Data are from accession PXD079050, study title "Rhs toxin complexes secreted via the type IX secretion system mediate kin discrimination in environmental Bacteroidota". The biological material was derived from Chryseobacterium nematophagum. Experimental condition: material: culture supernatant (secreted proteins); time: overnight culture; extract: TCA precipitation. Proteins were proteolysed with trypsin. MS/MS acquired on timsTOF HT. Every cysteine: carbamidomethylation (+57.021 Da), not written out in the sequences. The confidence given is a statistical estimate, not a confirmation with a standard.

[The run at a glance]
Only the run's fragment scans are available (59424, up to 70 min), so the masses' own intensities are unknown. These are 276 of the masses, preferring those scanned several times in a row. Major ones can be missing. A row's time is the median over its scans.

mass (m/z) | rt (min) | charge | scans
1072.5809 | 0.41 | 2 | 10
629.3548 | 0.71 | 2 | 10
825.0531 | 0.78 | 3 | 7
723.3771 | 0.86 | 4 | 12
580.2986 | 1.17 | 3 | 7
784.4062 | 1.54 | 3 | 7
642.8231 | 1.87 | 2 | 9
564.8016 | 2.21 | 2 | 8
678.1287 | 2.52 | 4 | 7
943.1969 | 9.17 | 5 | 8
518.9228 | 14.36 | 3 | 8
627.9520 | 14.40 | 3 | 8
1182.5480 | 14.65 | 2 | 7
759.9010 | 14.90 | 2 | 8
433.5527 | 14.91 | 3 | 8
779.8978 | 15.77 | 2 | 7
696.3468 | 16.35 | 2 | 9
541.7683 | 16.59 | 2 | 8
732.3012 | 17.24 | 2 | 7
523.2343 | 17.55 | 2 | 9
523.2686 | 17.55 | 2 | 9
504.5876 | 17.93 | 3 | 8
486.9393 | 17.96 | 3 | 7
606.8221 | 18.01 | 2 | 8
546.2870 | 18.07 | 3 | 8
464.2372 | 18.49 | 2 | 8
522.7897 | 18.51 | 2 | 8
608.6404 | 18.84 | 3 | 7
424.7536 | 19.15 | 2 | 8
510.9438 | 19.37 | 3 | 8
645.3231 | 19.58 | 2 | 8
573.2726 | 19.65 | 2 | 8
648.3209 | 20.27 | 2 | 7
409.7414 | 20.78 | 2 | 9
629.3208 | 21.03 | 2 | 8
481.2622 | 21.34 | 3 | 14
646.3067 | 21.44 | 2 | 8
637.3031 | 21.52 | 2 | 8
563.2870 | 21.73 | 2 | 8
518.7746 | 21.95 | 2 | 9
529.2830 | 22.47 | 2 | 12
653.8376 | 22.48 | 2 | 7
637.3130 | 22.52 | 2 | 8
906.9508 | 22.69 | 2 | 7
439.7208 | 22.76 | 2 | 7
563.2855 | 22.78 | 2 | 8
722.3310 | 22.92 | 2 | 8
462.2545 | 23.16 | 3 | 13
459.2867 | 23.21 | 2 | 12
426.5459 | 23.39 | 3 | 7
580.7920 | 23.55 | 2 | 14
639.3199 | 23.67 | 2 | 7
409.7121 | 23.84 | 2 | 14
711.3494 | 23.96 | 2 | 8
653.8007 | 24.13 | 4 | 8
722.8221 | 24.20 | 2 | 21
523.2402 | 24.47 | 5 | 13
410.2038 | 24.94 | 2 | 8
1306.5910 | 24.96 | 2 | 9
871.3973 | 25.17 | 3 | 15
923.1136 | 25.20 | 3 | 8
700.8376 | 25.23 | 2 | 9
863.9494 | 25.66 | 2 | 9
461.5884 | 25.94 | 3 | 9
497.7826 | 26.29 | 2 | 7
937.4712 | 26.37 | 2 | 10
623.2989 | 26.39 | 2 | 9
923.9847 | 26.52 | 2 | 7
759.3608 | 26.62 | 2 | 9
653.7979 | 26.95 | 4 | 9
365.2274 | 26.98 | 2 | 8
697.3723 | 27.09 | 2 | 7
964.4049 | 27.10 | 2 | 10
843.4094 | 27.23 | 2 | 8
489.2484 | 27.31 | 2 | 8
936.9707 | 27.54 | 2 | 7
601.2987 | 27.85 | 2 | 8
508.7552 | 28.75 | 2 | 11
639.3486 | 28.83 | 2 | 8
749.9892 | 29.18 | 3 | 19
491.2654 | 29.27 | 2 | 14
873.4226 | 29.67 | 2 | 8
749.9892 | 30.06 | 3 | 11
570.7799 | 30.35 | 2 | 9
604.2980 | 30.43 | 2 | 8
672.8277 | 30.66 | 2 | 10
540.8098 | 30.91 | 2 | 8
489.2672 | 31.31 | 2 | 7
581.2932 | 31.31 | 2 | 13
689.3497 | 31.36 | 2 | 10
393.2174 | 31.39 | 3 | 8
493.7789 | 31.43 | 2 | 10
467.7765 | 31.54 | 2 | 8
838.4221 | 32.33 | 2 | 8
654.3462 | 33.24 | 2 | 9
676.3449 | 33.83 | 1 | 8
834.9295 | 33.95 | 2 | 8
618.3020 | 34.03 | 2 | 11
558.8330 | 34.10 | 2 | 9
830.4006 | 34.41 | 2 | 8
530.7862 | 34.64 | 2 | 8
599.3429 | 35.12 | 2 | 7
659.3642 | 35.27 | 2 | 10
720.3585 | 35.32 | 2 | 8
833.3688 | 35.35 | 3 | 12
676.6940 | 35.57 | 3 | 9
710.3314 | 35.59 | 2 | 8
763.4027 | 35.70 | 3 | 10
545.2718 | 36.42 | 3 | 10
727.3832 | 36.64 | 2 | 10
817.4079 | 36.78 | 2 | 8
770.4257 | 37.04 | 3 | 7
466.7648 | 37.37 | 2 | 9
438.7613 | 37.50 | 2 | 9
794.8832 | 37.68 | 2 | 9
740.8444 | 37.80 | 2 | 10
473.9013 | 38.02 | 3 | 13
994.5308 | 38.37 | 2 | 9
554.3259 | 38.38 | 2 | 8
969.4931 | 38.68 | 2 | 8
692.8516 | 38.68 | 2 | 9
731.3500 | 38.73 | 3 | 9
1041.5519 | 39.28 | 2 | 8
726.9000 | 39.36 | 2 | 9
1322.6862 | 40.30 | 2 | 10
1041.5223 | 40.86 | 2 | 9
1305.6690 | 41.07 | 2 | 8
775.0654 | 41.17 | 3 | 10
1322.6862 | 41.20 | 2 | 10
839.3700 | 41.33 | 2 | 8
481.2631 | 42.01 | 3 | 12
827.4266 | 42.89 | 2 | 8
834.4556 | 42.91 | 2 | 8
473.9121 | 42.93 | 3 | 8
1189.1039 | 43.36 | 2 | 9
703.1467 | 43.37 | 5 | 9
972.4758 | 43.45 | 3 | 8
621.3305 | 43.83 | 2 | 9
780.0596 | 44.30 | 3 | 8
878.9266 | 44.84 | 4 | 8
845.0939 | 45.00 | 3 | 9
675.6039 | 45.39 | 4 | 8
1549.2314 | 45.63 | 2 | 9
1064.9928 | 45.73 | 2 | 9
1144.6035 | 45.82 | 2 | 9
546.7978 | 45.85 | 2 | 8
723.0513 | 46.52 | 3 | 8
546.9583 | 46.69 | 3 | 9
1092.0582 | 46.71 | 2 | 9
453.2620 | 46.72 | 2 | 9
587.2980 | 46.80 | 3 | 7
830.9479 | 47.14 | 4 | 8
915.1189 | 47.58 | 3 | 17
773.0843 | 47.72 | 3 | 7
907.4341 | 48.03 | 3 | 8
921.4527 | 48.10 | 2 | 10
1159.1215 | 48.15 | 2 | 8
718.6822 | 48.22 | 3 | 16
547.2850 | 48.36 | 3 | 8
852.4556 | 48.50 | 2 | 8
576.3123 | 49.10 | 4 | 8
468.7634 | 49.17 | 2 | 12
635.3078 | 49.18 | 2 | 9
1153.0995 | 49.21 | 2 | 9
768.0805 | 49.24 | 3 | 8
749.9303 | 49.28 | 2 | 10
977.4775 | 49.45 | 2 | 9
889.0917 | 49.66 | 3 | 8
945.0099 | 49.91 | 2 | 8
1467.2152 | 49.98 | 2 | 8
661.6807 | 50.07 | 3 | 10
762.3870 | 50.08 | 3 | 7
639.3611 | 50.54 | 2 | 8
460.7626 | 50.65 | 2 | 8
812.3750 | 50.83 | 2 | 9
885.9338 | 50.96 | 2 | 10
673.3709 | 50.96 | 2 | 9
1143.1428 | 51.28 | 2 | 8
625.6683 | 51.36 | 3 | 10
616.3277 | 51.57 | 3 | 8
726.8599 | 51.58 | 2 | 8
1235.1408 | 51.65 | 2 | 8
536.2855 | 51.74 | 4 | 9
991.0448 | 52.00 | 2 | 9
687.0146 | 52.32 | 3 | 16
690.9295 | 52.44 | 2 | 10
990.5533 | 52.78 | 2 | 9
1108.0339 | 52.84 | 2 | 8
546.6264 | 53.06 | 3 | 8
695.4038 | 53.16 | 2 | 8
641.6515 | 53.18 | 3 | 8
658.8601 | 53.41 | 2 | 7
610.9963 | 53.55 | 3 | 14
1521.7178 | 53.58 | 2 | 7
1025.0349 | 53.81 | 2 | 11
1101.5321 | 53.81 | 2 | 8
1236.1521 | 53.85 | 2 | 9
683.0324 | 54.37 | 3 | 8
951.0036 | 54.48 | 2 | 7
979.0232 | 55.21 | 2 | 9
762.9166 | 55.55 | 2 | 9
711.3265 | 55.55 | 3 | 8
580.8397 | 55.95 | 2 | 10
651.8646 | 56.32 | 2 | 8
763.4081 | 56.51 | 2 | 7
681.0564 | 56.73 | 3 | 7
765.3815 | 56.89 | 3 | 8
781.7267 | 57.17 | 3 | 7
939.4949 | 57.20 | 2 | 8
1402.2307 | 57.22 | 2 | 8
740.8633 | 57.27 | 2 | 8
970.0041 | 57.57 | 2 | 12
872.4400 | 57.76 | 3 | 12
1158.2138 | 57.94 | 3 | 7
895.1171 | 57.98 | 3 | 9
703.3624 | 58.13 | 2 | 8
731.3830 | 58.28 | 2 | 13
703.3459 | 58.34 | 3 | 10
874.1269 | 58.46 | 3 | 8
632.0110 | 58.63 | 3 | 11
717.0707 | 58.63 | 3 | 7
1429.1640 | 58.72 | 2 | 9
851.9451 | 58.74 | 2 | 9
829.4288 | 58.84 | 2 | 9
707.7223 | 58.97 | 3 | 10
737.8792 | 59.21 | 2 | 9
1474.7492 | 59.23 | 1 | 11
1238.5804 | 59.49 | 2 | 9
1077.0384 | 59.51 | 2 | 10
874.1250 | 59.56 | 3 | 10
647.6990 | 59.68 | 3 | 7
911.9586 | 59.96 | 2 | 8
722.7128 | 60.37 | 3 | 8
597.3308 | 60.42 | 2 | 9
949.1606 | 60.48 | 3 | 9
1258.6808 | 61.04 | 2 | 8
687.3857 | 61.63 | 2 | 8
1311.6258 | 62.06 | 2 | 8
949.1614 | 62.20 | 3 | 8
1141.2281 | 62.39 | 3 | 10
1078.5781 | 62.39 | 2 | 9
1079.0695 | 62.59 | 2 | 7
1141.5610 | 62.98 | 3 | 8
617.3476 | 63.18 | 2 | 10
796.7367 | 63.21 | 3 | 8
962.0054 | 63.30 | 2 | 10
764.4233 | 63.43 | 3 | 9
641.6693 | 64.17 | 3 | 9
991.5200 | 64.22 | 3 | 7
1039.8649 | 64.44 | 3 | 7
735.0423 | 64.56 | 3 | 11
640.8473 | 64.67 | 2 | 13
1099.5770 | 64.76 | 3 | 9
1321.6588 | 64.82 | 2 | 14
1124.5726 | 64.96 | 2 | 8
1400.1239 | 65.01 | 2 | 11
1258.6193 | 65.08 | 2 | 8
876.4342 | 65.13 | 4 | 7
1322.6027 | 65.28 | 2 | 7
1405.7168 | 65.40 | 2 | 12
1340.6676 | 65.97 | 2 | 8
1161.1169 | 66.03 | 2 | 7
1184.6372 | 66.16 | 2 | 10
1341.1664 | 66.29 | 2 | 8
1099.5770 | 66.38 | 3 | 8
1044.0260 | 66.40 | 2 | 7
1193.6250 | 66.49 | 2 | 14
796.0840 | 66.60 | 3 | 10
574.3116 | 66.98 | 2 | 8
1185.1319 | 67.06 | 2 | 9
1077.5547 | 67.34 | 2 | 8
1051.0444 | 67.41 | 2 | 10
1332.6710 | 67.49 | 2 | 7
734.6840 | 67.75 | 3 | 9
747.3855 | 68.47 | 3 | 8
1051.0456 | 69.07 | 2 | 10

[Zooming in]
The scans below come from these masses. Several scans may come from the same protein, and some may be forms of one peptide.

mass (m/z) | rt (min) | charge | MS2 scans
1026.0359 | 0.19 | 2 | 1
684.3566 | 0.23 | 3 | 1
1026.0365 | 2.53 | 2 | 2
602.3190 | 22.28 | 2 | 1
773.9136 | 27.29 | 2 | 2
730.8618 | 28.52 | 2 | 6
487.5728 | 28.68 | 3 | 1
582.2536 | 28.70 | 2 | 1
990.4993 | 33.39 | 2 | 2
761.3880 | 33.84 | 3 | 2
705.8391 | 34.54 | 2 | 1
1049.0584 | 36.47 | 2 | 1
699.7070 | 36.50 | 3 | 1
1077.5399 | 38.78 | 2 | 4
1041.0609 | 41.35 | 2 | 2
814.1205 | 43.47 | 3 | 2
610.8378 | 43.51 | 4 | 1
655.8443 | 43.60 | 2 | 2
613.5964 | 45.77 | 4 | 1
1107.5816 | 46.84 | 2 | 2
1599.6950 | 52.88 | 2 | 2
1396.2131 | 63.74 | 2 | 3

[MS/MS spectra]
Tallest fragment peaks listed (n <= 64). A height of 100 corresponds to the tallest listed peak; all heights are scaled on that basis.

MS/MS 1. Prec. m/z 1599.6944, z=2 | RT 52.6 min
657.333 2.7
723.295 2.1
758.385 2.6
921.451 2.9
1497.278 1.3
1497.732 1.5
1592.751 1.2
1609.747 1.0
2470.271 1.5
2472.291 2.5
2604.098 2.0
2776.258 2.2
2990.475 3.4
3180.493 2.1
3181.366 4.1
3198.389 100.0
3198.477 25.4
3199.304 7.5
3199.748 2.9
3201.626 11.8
Labelled peaks: 723.295 = y7, 657.333 = b6, 758.385 = b7 +T, 921.451 = b8 +Y, 3198.389 = p
Best match: VQMNAITYPAQGLEIYCTDCFGGNMGCK
Confidence: 60%
Not ruled out: n/a

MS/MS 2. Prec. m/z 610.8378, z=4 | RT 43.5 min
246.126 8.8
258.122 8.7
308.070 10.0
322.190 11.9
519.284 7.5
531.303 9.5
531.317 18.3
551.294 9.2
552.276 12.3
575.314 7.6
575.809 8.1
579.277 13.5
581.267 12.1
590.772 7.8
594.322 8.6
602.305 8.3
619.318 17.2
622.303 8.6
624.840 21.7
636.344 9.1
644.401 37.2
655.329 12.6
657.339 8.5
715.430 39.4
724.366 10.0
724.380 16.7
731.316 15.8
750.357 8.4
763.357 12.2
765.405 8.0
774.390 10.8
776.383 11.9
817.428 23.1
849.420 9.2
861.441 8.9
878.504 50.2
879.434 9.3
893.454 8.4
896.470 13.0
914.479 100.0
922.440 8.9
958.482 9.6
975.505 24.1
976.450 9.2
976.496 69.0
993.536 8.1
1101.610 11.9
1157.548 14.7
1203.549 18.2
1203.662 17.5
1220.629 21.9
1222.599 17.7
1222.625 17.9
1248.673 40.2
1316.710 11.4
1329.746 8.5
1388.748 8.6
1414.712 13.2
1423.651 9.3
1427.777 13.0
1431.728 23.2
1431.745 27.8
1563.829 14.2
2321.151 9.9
Labelled peaks: 531.317 = y5, 644.401 = y6 +I, 715.430 = y7 +A, 878.504 = y8 +Y, 575.314 = b10²⁺, 1248.673 = b11 +V, 624.840 = b11²⁺, 765.405 = b21³⁺, 1388.748 = y13-NH3, 1431.728 = b13-H2O, 975.505 = b18-NH3²⁺
Best match: VKVNDHLQTNVSNIYAIGDVIK
Confidence: 90%
Not ruled out: n/a

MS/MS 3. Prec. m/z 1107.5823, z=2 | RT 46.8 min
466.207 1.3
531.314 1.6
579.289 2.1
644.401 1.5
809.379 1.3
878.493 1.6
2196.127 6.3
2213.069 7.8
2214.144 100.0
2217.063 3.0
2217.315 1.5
Relative to scan 2, the neutral mass is about 226.17 Da lighter. Recurring here: scan 2's y5, y6 and y8.
Labelled peaks: 531.314 = y5, 644.401 = y6 +I, 878.493 = y8 +YA, 466.207 = b4, 579.289 = b5 +L, 809.379 = b7 +Q[Deamidated]T, 2214.144 = p
Best match: VNDHLQ[Deamidated]TNVSNIYAIGDVIK
Confidence: 50%
Not ruled out: VNDHLQTNVSNIYAIGDVIK with an M+1 precursor 35%
Either deamidation, or the instrument picked a heavier isotope.

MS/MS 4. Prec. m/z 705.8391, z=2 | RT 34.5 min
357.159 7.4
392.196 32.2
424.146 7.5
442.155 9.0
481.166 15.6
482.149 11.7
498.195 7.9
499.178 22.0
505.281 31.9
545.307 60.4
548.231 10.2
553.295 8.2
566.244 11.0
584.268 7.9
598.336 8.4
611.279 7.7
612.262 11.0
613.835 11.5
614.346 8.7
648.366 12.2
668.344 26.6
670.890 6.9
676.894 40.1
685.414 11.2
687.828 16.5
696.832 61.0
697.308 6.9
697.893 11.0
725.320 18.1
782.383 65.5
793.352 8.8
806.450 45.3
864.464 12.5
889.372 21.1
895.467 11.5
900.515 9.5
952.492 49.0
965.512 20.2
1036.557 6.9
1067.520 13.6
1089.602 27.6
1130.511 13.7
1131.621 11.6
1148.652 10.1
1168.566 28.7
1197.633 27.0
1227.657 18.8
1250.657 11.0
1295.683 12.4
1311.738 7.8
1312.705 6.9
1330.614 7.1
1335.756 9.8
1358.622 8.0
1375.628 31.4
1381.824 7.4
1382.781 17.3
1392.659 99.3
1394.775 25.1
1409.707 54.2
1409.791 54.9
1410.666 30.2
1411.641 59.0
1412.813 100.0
Labelled peaks: 392.196 = y3 +MNK, 505.281 = y4 +L, 668.344 = y5 +Y, 782.383 = y6 +N, 895.467 = y7 +I, 952.492 = y8 +G, 1067.520 = y9 +D, 1168.566 = y10 +T, 442.155 = b4-NH3, 498.195 = b5-H2O, 499.178 = b5-NH3, 611.279 = b6-H2O, 612.262 = b6-NH3, 725.320 = b7-H2O, 889.372 = b8-NH3, 696.832 = p-H2O²⁺, 1410.666 = p
Best match: QNTDGINYLMNK
Confidence: 99%
Not ruled out: n/a

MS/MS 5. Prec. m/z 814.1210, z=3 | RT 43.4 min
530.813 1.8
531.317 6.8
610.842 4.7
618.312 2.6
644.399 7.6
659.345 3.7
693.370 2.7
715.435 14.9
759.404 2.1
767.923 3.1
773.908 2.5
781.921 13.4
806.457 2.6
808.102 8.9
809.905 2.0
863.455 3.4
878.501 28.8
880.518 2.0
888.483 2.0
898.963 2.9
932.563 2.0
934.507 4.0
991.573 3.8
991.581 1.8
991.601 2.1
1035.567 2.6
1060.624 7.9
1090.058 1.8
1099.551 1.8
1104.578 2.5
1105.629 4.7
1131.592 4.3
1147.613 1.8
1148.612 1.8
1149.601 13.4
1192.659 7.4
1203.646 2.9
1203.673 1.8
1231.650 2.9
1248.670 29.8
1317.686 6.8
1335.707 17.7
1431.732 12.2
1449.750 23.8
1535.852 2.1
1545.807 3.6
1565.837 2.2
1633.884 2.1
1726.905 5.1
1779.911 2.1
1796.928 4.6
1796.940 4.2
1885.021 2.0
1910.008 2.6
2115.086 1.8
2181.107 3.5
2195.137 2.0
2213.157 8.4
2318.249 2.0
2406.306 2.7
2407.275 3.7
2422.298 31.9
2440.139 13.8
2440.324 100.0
The same neutral mass as scan 2, in a different charge state and at about the same time. Shared peaks include that scan's b11, y5, y6, y7 and y8.
Labelled peaks: 531.317 = y5, 644.399 = y6 +I, 715.435 = y7 +A, 878.501 = y8 +Y, 991.581 = y9 +I, 1105.629 = y10 +N, 1192.659 = y11 +S, 1885.021 = y17, 2213.157 = y20 +VND, 693.370 = b6, 806.457 = b7 +L, 934.507 = b8 +Q, 1035.567 = b9 +T, 1149.601 = b10 +N, 1248.670 = b11 +V, 1335.707 = b12 +S, 1449.750 = b13 +N, 781.921 = b14²⁺ +I, 863.455 = b15²⁺ +Y, 1796.928 = b16 +A, 898.963 = b16²⁺, 1910.008 = b17 +I, 2181.107 = b20 +GDV, 1147.613 = b21²⁺ +I, 2195.137 = y20-H2O, 1131.592 = b10-H2O, 1231.650 = b11-NH3, 1317.686 = b12-H2O, 659.345 = b12-H2O²⁺, 1431.732 = b13-H2O, 1545.807 = b14-NH3, 1779.911 = b16-NH3, 808.102 = p-H2O³⁺, 2440.324 = p
Best match: VKVNDHLQTNVSNIYAIGDVIK
Confidence: 99%
Not ruled out: n/a

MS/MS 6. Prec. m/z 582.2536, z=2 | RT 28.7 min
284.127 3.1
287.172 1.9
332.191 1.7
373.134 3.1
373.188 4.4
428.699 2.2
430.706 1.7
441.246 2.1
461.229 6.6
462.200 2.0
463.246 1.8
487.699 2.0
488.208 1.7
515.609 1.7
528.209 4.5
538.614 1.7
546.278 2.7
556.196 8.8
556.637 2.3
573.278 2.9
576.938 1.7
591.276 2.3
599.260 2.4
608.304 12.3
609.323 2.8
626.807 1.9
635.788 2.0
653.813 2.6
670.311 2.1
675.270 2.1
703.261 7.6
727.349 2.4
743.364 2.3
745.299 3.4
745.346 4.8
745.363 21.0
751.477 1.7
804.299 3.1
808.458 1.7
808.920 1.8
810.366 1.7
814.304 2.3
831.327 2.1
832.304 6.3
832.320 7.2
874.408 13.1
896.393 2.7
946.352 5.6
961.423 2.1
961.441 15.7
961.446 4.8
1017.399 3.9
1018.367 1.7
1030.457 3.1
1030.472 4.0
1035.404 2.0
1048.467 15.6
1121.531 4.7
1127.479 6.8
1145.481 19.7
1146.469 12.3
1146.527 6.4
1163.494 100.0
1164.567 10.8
Labelled peaks: 332.191 = y3 +NAK, 461.229 = y4 +E, 608.304 = y5 +F, 745.363 = y6 +H, 373.188 = y6²⁺, 874.408 = y7 +E, 961.441 = y8 +S, 1048.467 = y9 +S, 556.196 = b5, 703.261 = b6 +F, 832.304 = b7 +E, 946.352 = b8 +N, 1017.399 = b9 +A, 591.276 = y5-NH3, 727.349 = y6-H2O, 428.699 = y7-H2O²⁺, 1030.457 = y9-H2O, 814.304 = b7-H2O, 675.270 = a6, 1163.494 = p, 462.200 = internal FENA
Best match: DSSEHFENAK
Confidence: 99%
Not ruled out: n/a

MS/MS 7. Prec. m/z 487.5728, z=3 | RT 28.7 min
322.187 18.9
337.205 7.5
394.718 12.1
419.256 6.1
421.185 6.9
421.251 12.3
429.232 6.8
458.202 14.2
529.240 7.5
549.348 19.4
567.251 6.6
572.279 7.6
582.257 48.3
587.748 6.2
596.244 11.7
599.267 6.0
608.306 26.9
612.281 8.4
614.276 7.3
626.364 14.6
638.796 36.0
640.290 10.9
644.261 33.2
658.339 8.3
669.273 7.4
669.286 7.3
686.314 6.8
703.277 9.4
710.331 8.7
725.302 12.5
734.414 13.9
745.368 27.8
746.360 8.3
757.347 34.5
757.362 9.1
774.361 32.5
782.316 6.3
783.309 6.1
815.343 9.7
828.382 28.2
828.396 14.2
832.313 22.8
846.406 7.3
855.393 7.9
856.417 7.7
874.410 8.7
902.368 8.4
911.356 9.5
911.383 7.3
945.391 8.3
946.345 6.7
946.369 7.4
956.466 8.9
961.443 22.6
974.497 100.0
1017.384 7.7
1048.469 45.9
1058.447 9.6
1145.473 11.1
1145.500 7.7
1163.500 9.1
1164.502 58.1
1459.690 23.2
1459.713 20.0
Against scan 6, the neutral mass is about 297.20 Da heavier. The peaks in common include scan 6's y5, y6, y7, y8 and y9.
Labelled peaks: 608.306 = y5, 745.368 = y6 +H, 874.410 = y7 +E, 961.443 = y8 +S, 1048.469 = y9 +S, 1163.500 = y10 +D, 582.257 = y10²⁺, 638.796 = y11²⁺ +L
Best match: ALLDSSEHFENAK
Confidence: 99%
Not ruled out: n/a

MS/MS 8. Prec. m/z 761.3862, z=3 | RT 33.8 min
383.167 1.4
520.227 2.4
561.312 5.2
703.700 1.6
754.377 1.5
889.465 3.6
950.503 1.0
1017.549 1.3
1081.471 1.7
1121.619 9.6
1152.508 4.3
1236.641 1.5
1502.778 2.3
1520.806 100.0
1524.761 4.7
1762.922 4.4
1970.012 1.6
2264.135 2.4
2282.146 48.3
Labelled peaks: 889.465 = y9, 1762.922 = y17, 950.503 = y18²⁺ +H, 383.167 = b4, 520.227 = b5 +H, 1081.471 = b10, 1152.508 = b11 +A, 2282.146 = p
Best match: SSHAHPTYAEAIKEAALDATAK
Confidence: 90%
Not ruled out: n/a

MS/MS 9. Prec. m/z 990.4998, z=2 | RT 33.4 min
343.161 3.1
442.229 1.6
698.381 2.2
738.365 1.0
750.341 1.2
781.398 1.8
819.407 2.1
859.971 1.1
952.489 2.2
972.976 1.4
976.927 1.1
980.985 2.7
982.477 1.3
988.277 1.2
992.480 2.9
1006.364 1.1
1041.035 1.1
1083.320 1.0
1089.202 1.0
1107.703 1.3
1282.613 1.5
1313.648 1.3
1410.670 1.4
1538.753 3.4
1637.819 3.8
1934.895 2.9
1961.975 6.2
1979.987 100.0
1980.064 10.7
Labelled peaks: 952.489 = y8, 1282.613 = y11 +NTD, 1410.670 = y12 +Q, 1538.753 = y13 +K, 1637.819 = y14 +V, 819.407 = y14²⁺, 343.161 = b3 +NEV, 442.229 = b4 +V, 698.381 = b6 +KQ, 738.365 = b13²⁺, 1979.987 = p
Best match: NEVVKQNTDGINYLMNK
Confidence: 90%
Not ruled out: n/a

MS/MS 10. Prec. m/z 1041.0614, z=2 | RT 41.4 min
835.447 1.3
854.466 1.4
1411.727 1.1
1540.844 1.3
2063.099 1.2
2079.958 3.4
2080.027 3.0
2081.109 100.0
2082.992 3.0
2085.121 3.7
Labelled peaks: 854.466 = y8, 1411.727 = y13, 2081.109 = p
Best match: IIADEKTDEVLGMHIIGAR
Confidence: 60%
Not ruled out: n/a

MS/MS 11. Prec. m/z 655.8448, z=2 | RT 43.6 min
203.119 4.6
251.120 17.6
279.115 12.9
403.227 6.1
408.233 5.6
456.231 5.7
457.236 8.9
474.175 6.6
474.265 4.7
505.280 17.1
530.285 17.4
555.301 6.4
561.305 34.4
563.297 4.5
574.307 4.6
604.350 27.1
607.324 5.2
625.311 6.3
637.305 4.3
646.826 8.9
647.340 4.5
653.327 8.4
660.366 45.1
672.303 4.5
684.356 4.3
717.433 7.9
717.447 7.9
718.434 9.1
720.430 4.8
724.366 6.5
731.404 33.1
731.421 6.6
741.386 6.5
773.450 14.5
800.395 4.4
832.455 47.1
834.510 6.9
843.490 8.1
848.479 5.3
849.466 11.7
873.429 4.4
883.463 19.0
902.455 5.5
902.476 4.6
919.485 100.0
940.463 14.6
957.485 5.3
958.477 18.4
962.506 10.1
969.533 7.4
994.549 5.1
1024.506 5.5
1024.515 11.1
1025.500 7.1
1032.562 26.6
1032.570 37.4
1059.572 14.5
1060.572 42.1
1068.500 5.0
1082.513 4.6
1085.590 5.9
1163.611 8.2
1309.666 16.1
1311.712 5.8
Labelled peaks: 403.227 = y3 +VER, 474.265 = y4 +A, 561.305 = y5 +S, 660.366 = y6 +V, 731.404 = y7 +A, 832.455 = y8 +T, 919.485 = y9 +S, 1032.570 = y10 +L, 1163.611 = y11 +M, 279.115 = b2 +FM, 457.236 = y4-NH3, 902.455 = y9-NH3, 251.120 = a2, 646.826 = p-H2O²⁺, 647.340 = p-NH3²⁺
Best match: FMLSTAVSAVER
Confidence: 99%
Not ruled out: n/a
Looks chimeric with: YSPNMIVMNLK, 2+, precursor 655.34. Ions: 505.280 = y4, 604.350 = y5, 717.433 = y6, 848.479 = y7, 1059.572 = y9

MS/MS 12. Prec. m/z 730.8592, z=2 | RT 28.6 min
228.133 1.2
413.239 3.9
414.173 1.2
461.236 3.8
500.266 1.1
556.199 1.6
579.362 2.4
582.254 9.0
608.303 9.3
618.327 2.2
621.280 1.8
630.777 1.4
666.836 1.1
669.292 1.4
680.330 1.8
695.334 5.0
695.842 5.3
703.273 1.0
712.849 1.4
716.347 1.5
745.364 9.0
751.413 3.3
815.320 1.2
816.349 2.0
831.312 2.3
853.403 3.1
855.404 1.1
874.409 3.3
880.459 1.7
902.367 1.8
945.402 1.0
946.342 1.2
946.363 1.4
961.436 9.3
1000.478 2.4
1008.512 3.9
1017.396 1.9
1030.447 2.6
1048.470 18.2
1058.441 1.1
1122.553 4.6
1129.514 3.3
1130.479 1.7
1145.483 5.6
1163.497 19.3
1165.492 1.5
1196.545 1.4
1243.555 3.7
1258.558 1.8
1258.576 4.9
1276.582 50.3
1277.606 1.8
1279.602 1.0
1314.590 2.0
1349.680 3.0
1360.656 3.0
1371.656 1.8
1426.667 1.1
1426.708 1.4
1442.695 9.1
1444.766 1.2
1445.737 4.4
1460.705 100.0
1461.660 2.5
The same neutral mass as scan 7, at another charge and at about the same time. The peaks in common include scan 7's y5, y6, y7, y8, y9, y10 and y10²⁺.
Labelled peaks: 461.236 = y4, 608.303 = y5 +F, 745.364 = y6 +H, 874.409 = y7 +E, 961.436 = y8 +S, 1048.470 = y9 +S, 1163.497 = y10 +D, 582.254 = y10²⁺, 1276.582 = y11 +L, 695.334 = y12²⁺ +L, 413.239 = b4, 500.266 = b5 +S, 716.347 = b7 +SE, 853.403 = b8 +H, 1000.478 = b9 +F, 1129.514 = b10 +E, 1243.555 = b11 +N, 1314.590 = b12 +A, 1030.447 = y9-H2O, 1145.483 = y10-H2O, 1258.576 = y11-H2O, 1371.656 = y12-H2O, 1460.705 = p, 695.842 = y12²⁺ isotope
Best match: ALLDSSEHFENAK
Confidence: 99%
Not ruled out: n/a

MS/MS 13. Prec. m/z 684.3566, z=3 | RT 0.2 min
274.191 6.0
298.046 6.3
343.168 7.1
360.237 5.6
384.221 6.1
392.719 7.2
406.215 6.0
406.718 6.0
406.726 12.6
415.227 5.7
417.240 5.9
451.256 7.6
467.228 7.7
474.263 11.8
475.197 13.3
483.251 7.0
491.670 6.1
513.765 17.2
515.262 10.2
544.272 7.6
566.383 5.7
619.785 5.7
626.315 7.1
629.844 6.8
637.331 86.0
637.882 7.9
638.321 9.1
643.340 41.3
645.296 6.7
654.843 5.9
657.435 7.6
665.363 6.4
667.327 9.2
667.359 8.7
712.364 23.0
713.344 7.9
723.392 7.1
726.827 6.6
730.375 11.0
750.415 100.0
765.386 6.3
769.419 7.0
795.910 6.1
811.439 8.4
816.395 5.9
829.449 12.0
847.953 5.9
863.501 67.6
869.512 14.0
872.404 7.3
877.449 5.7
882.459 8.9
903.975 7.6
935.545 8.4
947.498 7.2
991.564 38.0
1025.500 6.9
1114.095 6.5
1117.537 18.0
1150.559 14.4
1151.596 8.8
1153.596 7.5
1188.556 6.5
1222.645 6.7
Labelled peaks: 274.191 = y2 +VR, 474.263 = y4 +EA, 637.331 = y5 +Y, 750.415 = y6 +L, 863.501 = y7 +I, 991.564 = y9 +GA, 1151.596 = y10 +C, 1222.645 = y11 +A, 544.272 = b5, 643.340 = b6 +V, 730.375 = b7 +S, 829.449 = b8 +V, 1117.537 = b11 +ACG, 1188.556 = b12 +A, 626.315 = b6-NH3, 712.364 = b7-H2O, 713.344 = b7-NH3, 811.439 = b8-H2O, 882.459 = b9-H2O
Best match: TQSLNVSVACGAILYEAVR
Confidence: 99%
Not ruled out: n/a

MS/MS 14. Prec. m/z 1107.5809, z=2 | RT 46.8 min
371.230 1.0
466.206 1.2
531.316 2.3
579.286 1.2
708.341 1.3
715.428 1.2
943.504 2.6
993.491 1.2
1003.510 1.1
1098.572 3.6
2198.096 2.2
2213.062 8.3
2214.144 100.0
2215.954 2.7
Labelled peaks: 531.316 = y5, 715.428 = y7 +AI, 943.504 = y17²⁺, 466.206 = b4, 579.286 = b5 +L, 708.341 = b6 +Q[Deamidated], 1098.572 = p-H2O²⁺, 2214.144 = p
Best match: VNDHLQ[Deamidated]TNVSNIYAIGDVIK
Confidence: 65%
Not ruled out: VNDHLQTNVSN[Deamidated]IYAIGDVIK 10%; VNDHLQTNVSNIYAIGDVIK with an M+1 precursor 5%; VNDHLQTN[Deamidated]VSNIYAIGDVIK 5%

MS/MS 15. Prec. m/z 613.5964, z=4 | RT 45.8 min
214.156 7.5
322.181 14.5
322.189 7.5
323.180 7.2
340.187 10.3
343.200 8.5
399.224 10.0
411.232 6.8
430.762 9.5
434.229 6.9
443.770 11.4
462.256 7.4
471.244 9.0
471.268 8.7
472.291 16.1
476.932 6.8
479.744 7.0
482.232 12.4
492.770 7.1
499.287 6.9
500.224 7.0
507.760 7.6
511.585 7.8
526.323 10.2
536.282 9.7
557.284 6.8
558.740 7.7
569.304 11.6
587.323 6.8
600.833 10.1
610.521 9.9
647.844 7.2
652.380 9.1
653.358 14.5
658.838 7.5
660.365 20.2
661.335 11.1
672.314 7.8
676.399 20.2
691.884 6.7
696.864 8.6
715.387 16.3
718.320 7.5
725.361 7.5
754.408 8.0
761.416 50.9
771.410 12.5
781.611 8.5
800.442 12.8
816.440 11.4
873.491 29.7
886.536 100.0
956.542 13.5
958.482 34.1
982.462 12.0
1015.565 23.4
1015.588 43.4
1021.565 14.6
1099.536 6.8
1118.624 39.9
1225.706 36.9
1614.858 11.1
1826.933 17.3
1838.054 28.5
Labelled peaks: 660.365 = y5, 761.416 = y6 +T, 1021.565 = y8 +FI, 1118.624 = y9 +P, 411.232 = y10³⁺ +L, 1015.565 = b10-NH3
Best match: YTIIATGSKPSTLPFITLDKER
Confidence: 60%
Not ruled out: n/a

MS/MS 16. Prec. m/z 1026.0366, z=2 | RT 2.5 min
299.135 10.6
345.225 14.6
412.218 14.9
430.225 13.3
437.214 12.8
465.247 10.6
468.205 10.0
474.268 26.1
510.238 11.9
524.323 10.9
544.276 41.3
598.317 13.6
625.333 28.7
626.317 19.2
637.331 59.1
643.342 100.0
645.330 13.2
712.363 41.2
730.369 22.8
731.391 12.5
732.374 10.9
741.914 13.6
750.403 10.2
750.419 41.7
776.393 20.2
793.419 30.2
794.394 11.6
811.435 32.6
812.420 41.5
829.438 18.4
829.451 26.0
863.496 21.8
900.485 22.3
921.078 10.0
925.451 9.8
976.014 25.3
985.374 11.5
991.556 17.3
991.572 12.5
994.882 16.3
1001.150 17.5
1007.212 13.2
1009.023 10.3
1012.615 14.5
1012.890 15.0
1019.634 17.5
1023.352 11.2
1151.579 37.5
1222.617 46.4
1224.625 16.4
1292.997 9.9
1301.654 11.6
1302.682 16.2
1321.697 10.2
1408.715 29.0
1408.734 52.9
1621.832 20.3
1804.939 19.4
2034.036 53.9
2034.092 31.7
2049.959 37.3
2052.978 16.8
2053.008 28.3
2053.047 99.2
Same neutral mass as scan 13, in a different charge state, but 2 min later. Shared peaks include scan 13's b7, b8, y4, y5, y6, y7, y9 and y10.
Labelled peaks: 345.225 = y3 +AVR, 474.268 = y4 +E, 637.331 = y5 +Y, 750.419 = y6 +L, 863.496 = y7 +I, 991.556 = y9 +GA, 1151.579 = y10 +C, 1222.617 = y11 +A, 1321.697 = y12 +V, 1408.734 = y13 +S, 1621.832 = y15 +NV, 811.435 = y15²⁺, 430.225 = b4, 544.276 = b5 +N, 643.342 = b6 +V, 730.369 = b7 +S, 829.438 = b8 +V, 900.485 = b9 +A, 1301.654 = b13, 1804.939 = y17-NH3, 299.135 = b3-H2O, 412.218 = b4-H2O, 625.333 = b6-H2O, 626.317 = b6-NH3, 712.363 = b7-H2O, 812.420 = b8-NH3
Best match: TQSLNVSVACGAILYEAVR
Confidence: 99%
Not ruled out: n/a

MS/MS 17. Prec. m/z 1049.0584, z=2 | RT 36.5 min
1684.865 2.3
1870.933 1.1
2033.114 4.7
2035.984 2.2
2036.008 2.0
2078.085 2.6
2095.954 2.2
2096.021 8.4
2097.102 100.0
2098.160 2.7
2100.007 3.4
Labelled peaks: 1684.865 = y15, 1870.933 = y17 +AD, 2097.102 = p
Best match: IIADEKTDEVLGM[Oxidation]HIIGAR
Confidence: 60%
Not ruled out: n/a

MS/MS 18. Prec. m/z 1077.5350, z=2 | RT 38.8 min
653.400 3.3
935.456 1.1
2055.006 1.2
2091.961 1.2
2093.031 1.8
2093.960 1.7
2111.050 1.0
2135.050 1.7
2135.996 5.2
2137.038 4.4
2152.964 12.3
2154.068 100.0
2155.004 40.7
Labelled peaks: 653.400 = y6, 2055.006 = y19, 2154.068 = p
Best match: VWASHNLGADTSFDPNVPVK
Confidence: 60%
Not ruled out: n/a

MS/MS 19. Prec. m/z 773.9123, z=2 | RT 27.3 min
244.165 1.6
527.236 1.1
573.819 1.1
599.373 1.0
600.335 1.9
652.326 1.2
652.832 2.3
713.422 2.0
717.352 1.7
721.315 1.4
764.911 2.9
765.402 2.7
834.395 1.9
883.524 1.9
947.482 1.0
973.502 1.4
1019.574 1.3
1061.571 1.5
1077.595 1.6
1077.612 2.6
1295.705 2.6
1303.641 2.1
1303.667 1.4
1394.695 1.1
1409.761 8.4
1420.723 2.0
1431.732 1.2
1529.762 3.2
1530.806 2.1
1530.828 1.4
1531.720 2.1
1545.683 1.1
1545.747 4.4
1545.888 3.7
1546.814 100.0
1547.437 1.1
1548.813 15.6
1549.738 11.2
Labelled peaks: 244.165 = y2 +PK, 600.335 = y5 +INE, 713.422 = y6 +I, 883.524 = y8 +GI, 1077.612 = y10 +GH, 1295.705 = y12 +FA, 1409.761 = y13 +N, 527.236 = b5, 721.315 = b7 +HG, 834.395 = b8 +I, 947.482 = b9 +I, 1303.667 = b12 +INE, 652.326 = b12²⁺, 764.911 = p-H2O²⁺, 765.402 = p-NH3²⁺, 1546.814 = p
Best match: HNFAGHGIIINEPK
Confidence: 99%
Not ruled out: n/a

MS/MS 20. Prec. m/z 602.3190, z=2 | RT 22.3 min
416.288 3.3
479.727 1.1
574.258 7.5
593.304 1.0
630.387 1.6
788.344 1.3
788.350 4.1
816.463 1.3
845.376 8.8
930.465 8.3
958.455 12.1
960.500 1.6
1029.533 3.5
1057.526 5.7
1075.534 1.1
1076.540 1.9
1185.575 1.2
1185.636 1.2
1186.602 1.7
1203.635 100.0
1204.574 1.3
Labelled peaks: 416.288 = y4, 630.387 = y6 +VD, 960.500 = y10, 574.258 = b6, 788.350 = b8 +VD, 845.376 = b9 +G, 958.455 = b10 +L, 479.727 = b10²⁺, 1057.526 = b11 +V, 930.465 = a10, 1029.533 = a11, 593.304 = p-H2O²⁺, 1203.635 = p
Best match: SRASGDVDGLVK
Confidence: 99%
Not ruled out: n/a

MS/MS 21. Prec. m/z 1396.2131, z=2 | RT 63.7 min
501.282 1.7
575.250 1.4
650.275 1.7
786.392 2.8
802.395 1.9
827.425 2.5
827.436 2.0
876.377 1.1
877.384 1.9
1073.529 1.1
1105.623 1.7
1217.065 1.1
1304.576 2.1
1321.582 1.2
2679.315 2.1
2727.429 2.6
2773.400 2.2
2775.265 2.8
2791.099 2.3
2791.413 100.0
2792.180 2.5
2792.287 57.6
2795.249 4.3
Labelled peaks: 650.275 = b7, 876.377 = b9 +PE, 2791.413 = p
Best match: IGM[Oxidation]GTSSPEPSAILDLTSTNLGFLTPR
Confidence: 60%
Not ruled out: n/a

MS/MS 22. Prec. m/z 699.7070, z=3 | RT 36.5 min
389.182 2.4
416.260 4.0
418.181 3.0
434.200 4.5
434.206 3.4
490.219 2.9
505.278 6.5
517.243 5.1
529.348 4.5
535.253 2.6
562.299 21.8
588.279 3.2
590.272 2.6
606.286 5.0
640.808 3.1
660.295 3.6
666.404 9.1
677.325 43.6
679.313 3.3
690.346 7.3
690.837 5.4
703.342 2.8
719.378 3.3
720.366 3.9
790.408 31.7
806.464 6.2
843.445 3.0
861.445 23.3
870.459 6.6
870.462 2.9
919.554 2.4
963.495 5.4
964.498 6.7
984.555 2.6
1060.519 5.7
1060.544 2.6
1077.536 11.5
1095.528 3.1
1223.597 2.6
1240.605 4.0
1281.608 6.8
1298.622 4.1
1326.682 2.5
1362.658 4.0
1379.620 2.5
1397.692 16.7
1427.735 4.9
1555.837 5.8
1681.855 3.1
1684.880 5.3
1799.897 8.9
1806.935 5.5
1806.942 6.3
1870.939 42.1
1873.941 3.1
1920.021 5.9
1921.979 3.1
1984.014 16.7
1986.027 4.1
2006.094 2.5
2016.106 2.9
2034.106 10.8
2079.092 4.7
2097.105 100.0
Labelled peaks: 416.260 = y4, 529.348 = y5 +I, 666.404 = y6 +H, 870.462 = y8 +GM[Oxidation], 1326.682 = y12, 1427.735 = y13 +T, 1555.837 = y14 +K, 1684.880 = y15 +E, 1799.897 = y16 +D, 1870.939 = y17 +A, 1984.014 = y18 +I, 1681.855 = b15, 806.464 = y8-CH4SO, 919.554 = y9-CH4SO, 1806.935 = y17-CH4SO, 1920.021 = y18-CH4SO, 2097.105 = p
Best match: IIADEKTDEVLGM[Oxidation]HIIGAR
Confidence: 99%
Not ruled out: n/a

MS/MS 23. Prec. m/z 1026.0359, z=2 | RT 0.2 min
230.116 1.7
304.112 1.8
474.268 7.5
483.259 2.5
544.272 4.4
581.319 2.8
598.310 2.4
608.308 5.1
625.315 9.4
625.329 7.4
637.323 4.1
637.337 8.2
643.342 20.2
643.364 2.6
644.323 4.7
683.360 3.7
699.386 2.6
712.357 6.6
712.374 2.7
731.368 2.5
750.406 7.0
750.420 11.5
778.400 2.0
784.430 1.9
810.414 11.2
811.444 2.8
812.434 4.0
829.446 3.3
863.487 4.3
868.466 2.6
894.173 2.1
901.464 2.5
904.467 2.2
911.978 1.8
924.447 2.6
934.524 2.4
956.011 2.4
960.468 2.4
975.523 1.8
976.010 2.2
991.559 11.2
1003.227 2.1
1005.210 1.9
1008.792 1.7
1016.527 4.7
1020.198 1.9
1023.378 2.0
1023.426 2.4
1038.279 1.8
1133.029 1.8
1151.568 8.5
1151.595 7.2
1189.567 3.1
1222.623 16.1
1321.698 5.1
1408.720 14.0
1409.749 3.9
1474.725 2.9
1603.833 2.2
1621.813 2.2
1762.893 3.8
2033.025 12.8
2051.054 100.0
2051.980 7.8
Same precursor as scan 16, but 2 min earlier. The peaks in common include that scan's y6, y7, y9, y10, y11, y12, y13 and y15.
Labelled peaks: 474.268 = y4, 637.337 = y5 +Y, 750.420 = y6 +L, 863.487 = y7 +I, 934.524 = y8 +A, 991.559 = y9 +G, 1151.595 = y10 +C, 1222.623 = y11 +A, 1321.698 = y12 +V, 1408.720 = y13 +S, 1621.813 = y15 +NV, 975.523 = y18²⁺ +QSL, 230.116 = b2 +TQ, 544.272 = b5 +SLN, 643.342 = b6 +V, 829.446 = b8 +SV, 1603.833 = y15-H2O, 625.329 = b6-H2O, 712.357 = b7-H2O, 811.444 = b8-H2O, 2051.054 = p
Best match: TQSLNVSVACGAILYEAVR
Confidence: 99%
Not ruled out: n/a

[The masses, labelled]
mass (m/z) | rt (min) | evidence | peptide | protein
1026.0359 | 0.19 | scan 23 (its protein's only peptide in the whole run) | TQSLNVSVACGAILYEAVR | rlmB (rests on one peptide)
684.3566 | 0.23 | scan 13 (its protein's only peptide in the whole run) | TQSLNVSVACGAILYEAVR | rlmB (rests on one peptide)
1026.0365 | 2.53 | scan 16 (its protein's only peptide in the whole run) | TQSLNVSVACGAILYEAVR | rlmB (rests on one peptide)
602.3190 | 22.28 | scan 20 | SRASGDVDGLVK | lpdA
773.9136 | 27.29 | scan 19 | HNFAGHGIIINEPK | lpdA
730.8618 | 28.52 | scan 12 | ALLDSSEHFENAK | lpdA
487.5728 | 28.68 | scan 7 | ALLDSSEHFENAK | lpdA
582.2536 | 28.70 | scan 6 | DSSEHFENAK | lpdA
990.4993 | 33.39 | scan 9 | NEVVKQNTDGINYLMNK | lpdA
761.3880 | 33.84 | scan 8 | SSHAHPTYAEAIKEAALDATAK | lpdA
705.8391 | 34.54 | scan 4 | QNTDGINYLMNK | lpdA
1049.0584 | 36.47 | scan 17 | IIADEKTDEVLGM[Oxidation]HIIGAR (uncertain) | lpdA, if the peptide is right
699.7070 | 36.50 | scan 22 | IIADEKTDEVLGM[Oxidation]HIIGAR | lpdA
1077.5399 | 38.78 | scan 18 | VWASHNLGADTSFDPNVPVK (uncertain) | Uncharacterized protein (A0A3M7LBG2), if the peptide is right
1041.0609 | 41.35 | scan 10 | IIADEKTDEVLGMHIIGAR (uncertain) | lpdA, if the peptide is right
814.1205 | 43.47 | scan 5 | VKVNDHLQTNVSNIYAIGDVIK | lpdA
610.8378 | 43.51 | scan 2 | VKVNDHLQTNVSNIYAIGDVIK | lpdA
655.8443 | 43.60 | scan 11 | FMLSTAVSAVER | lpdA
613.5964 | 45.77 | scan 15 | YTIIATGSKPSTLPFITLDKER (uncertain) | lpdA, if the peptide is right
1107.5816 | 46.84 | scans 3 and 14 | VNDHLQ[Deamidated]TNVSNIYAIGDVIK (modification uncertain) | lpdA
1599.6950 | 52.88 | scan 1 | VQMNAITYPAQGLEIYCTDCFGGNMGCK (uncertain) | Uncharacterized protein (A0A3M7LBG2), if the peptide is right
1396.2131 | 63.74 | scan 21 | IGM[Oxidation]GTSSPEPSAILDLTSTNLGFLTPR (uncertain) | Uncharacterized protein (A0A3M7LBG2), if the peptide is right

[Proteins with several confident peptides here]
- Scans 2, 3, 4, 5, 6, 7, 8, 9, 11, 12, 14, 19, 20 and 22: 11 peptides of Dihydrolipoyl dehydrogenase (lpdA, A0A3M7TIV1). These scans cover residues 52-78, 89-105, 232-243, 295-316, 387-417 and 441-462 of its 467 residues. Scans 10, 15 and 17 may belong here too.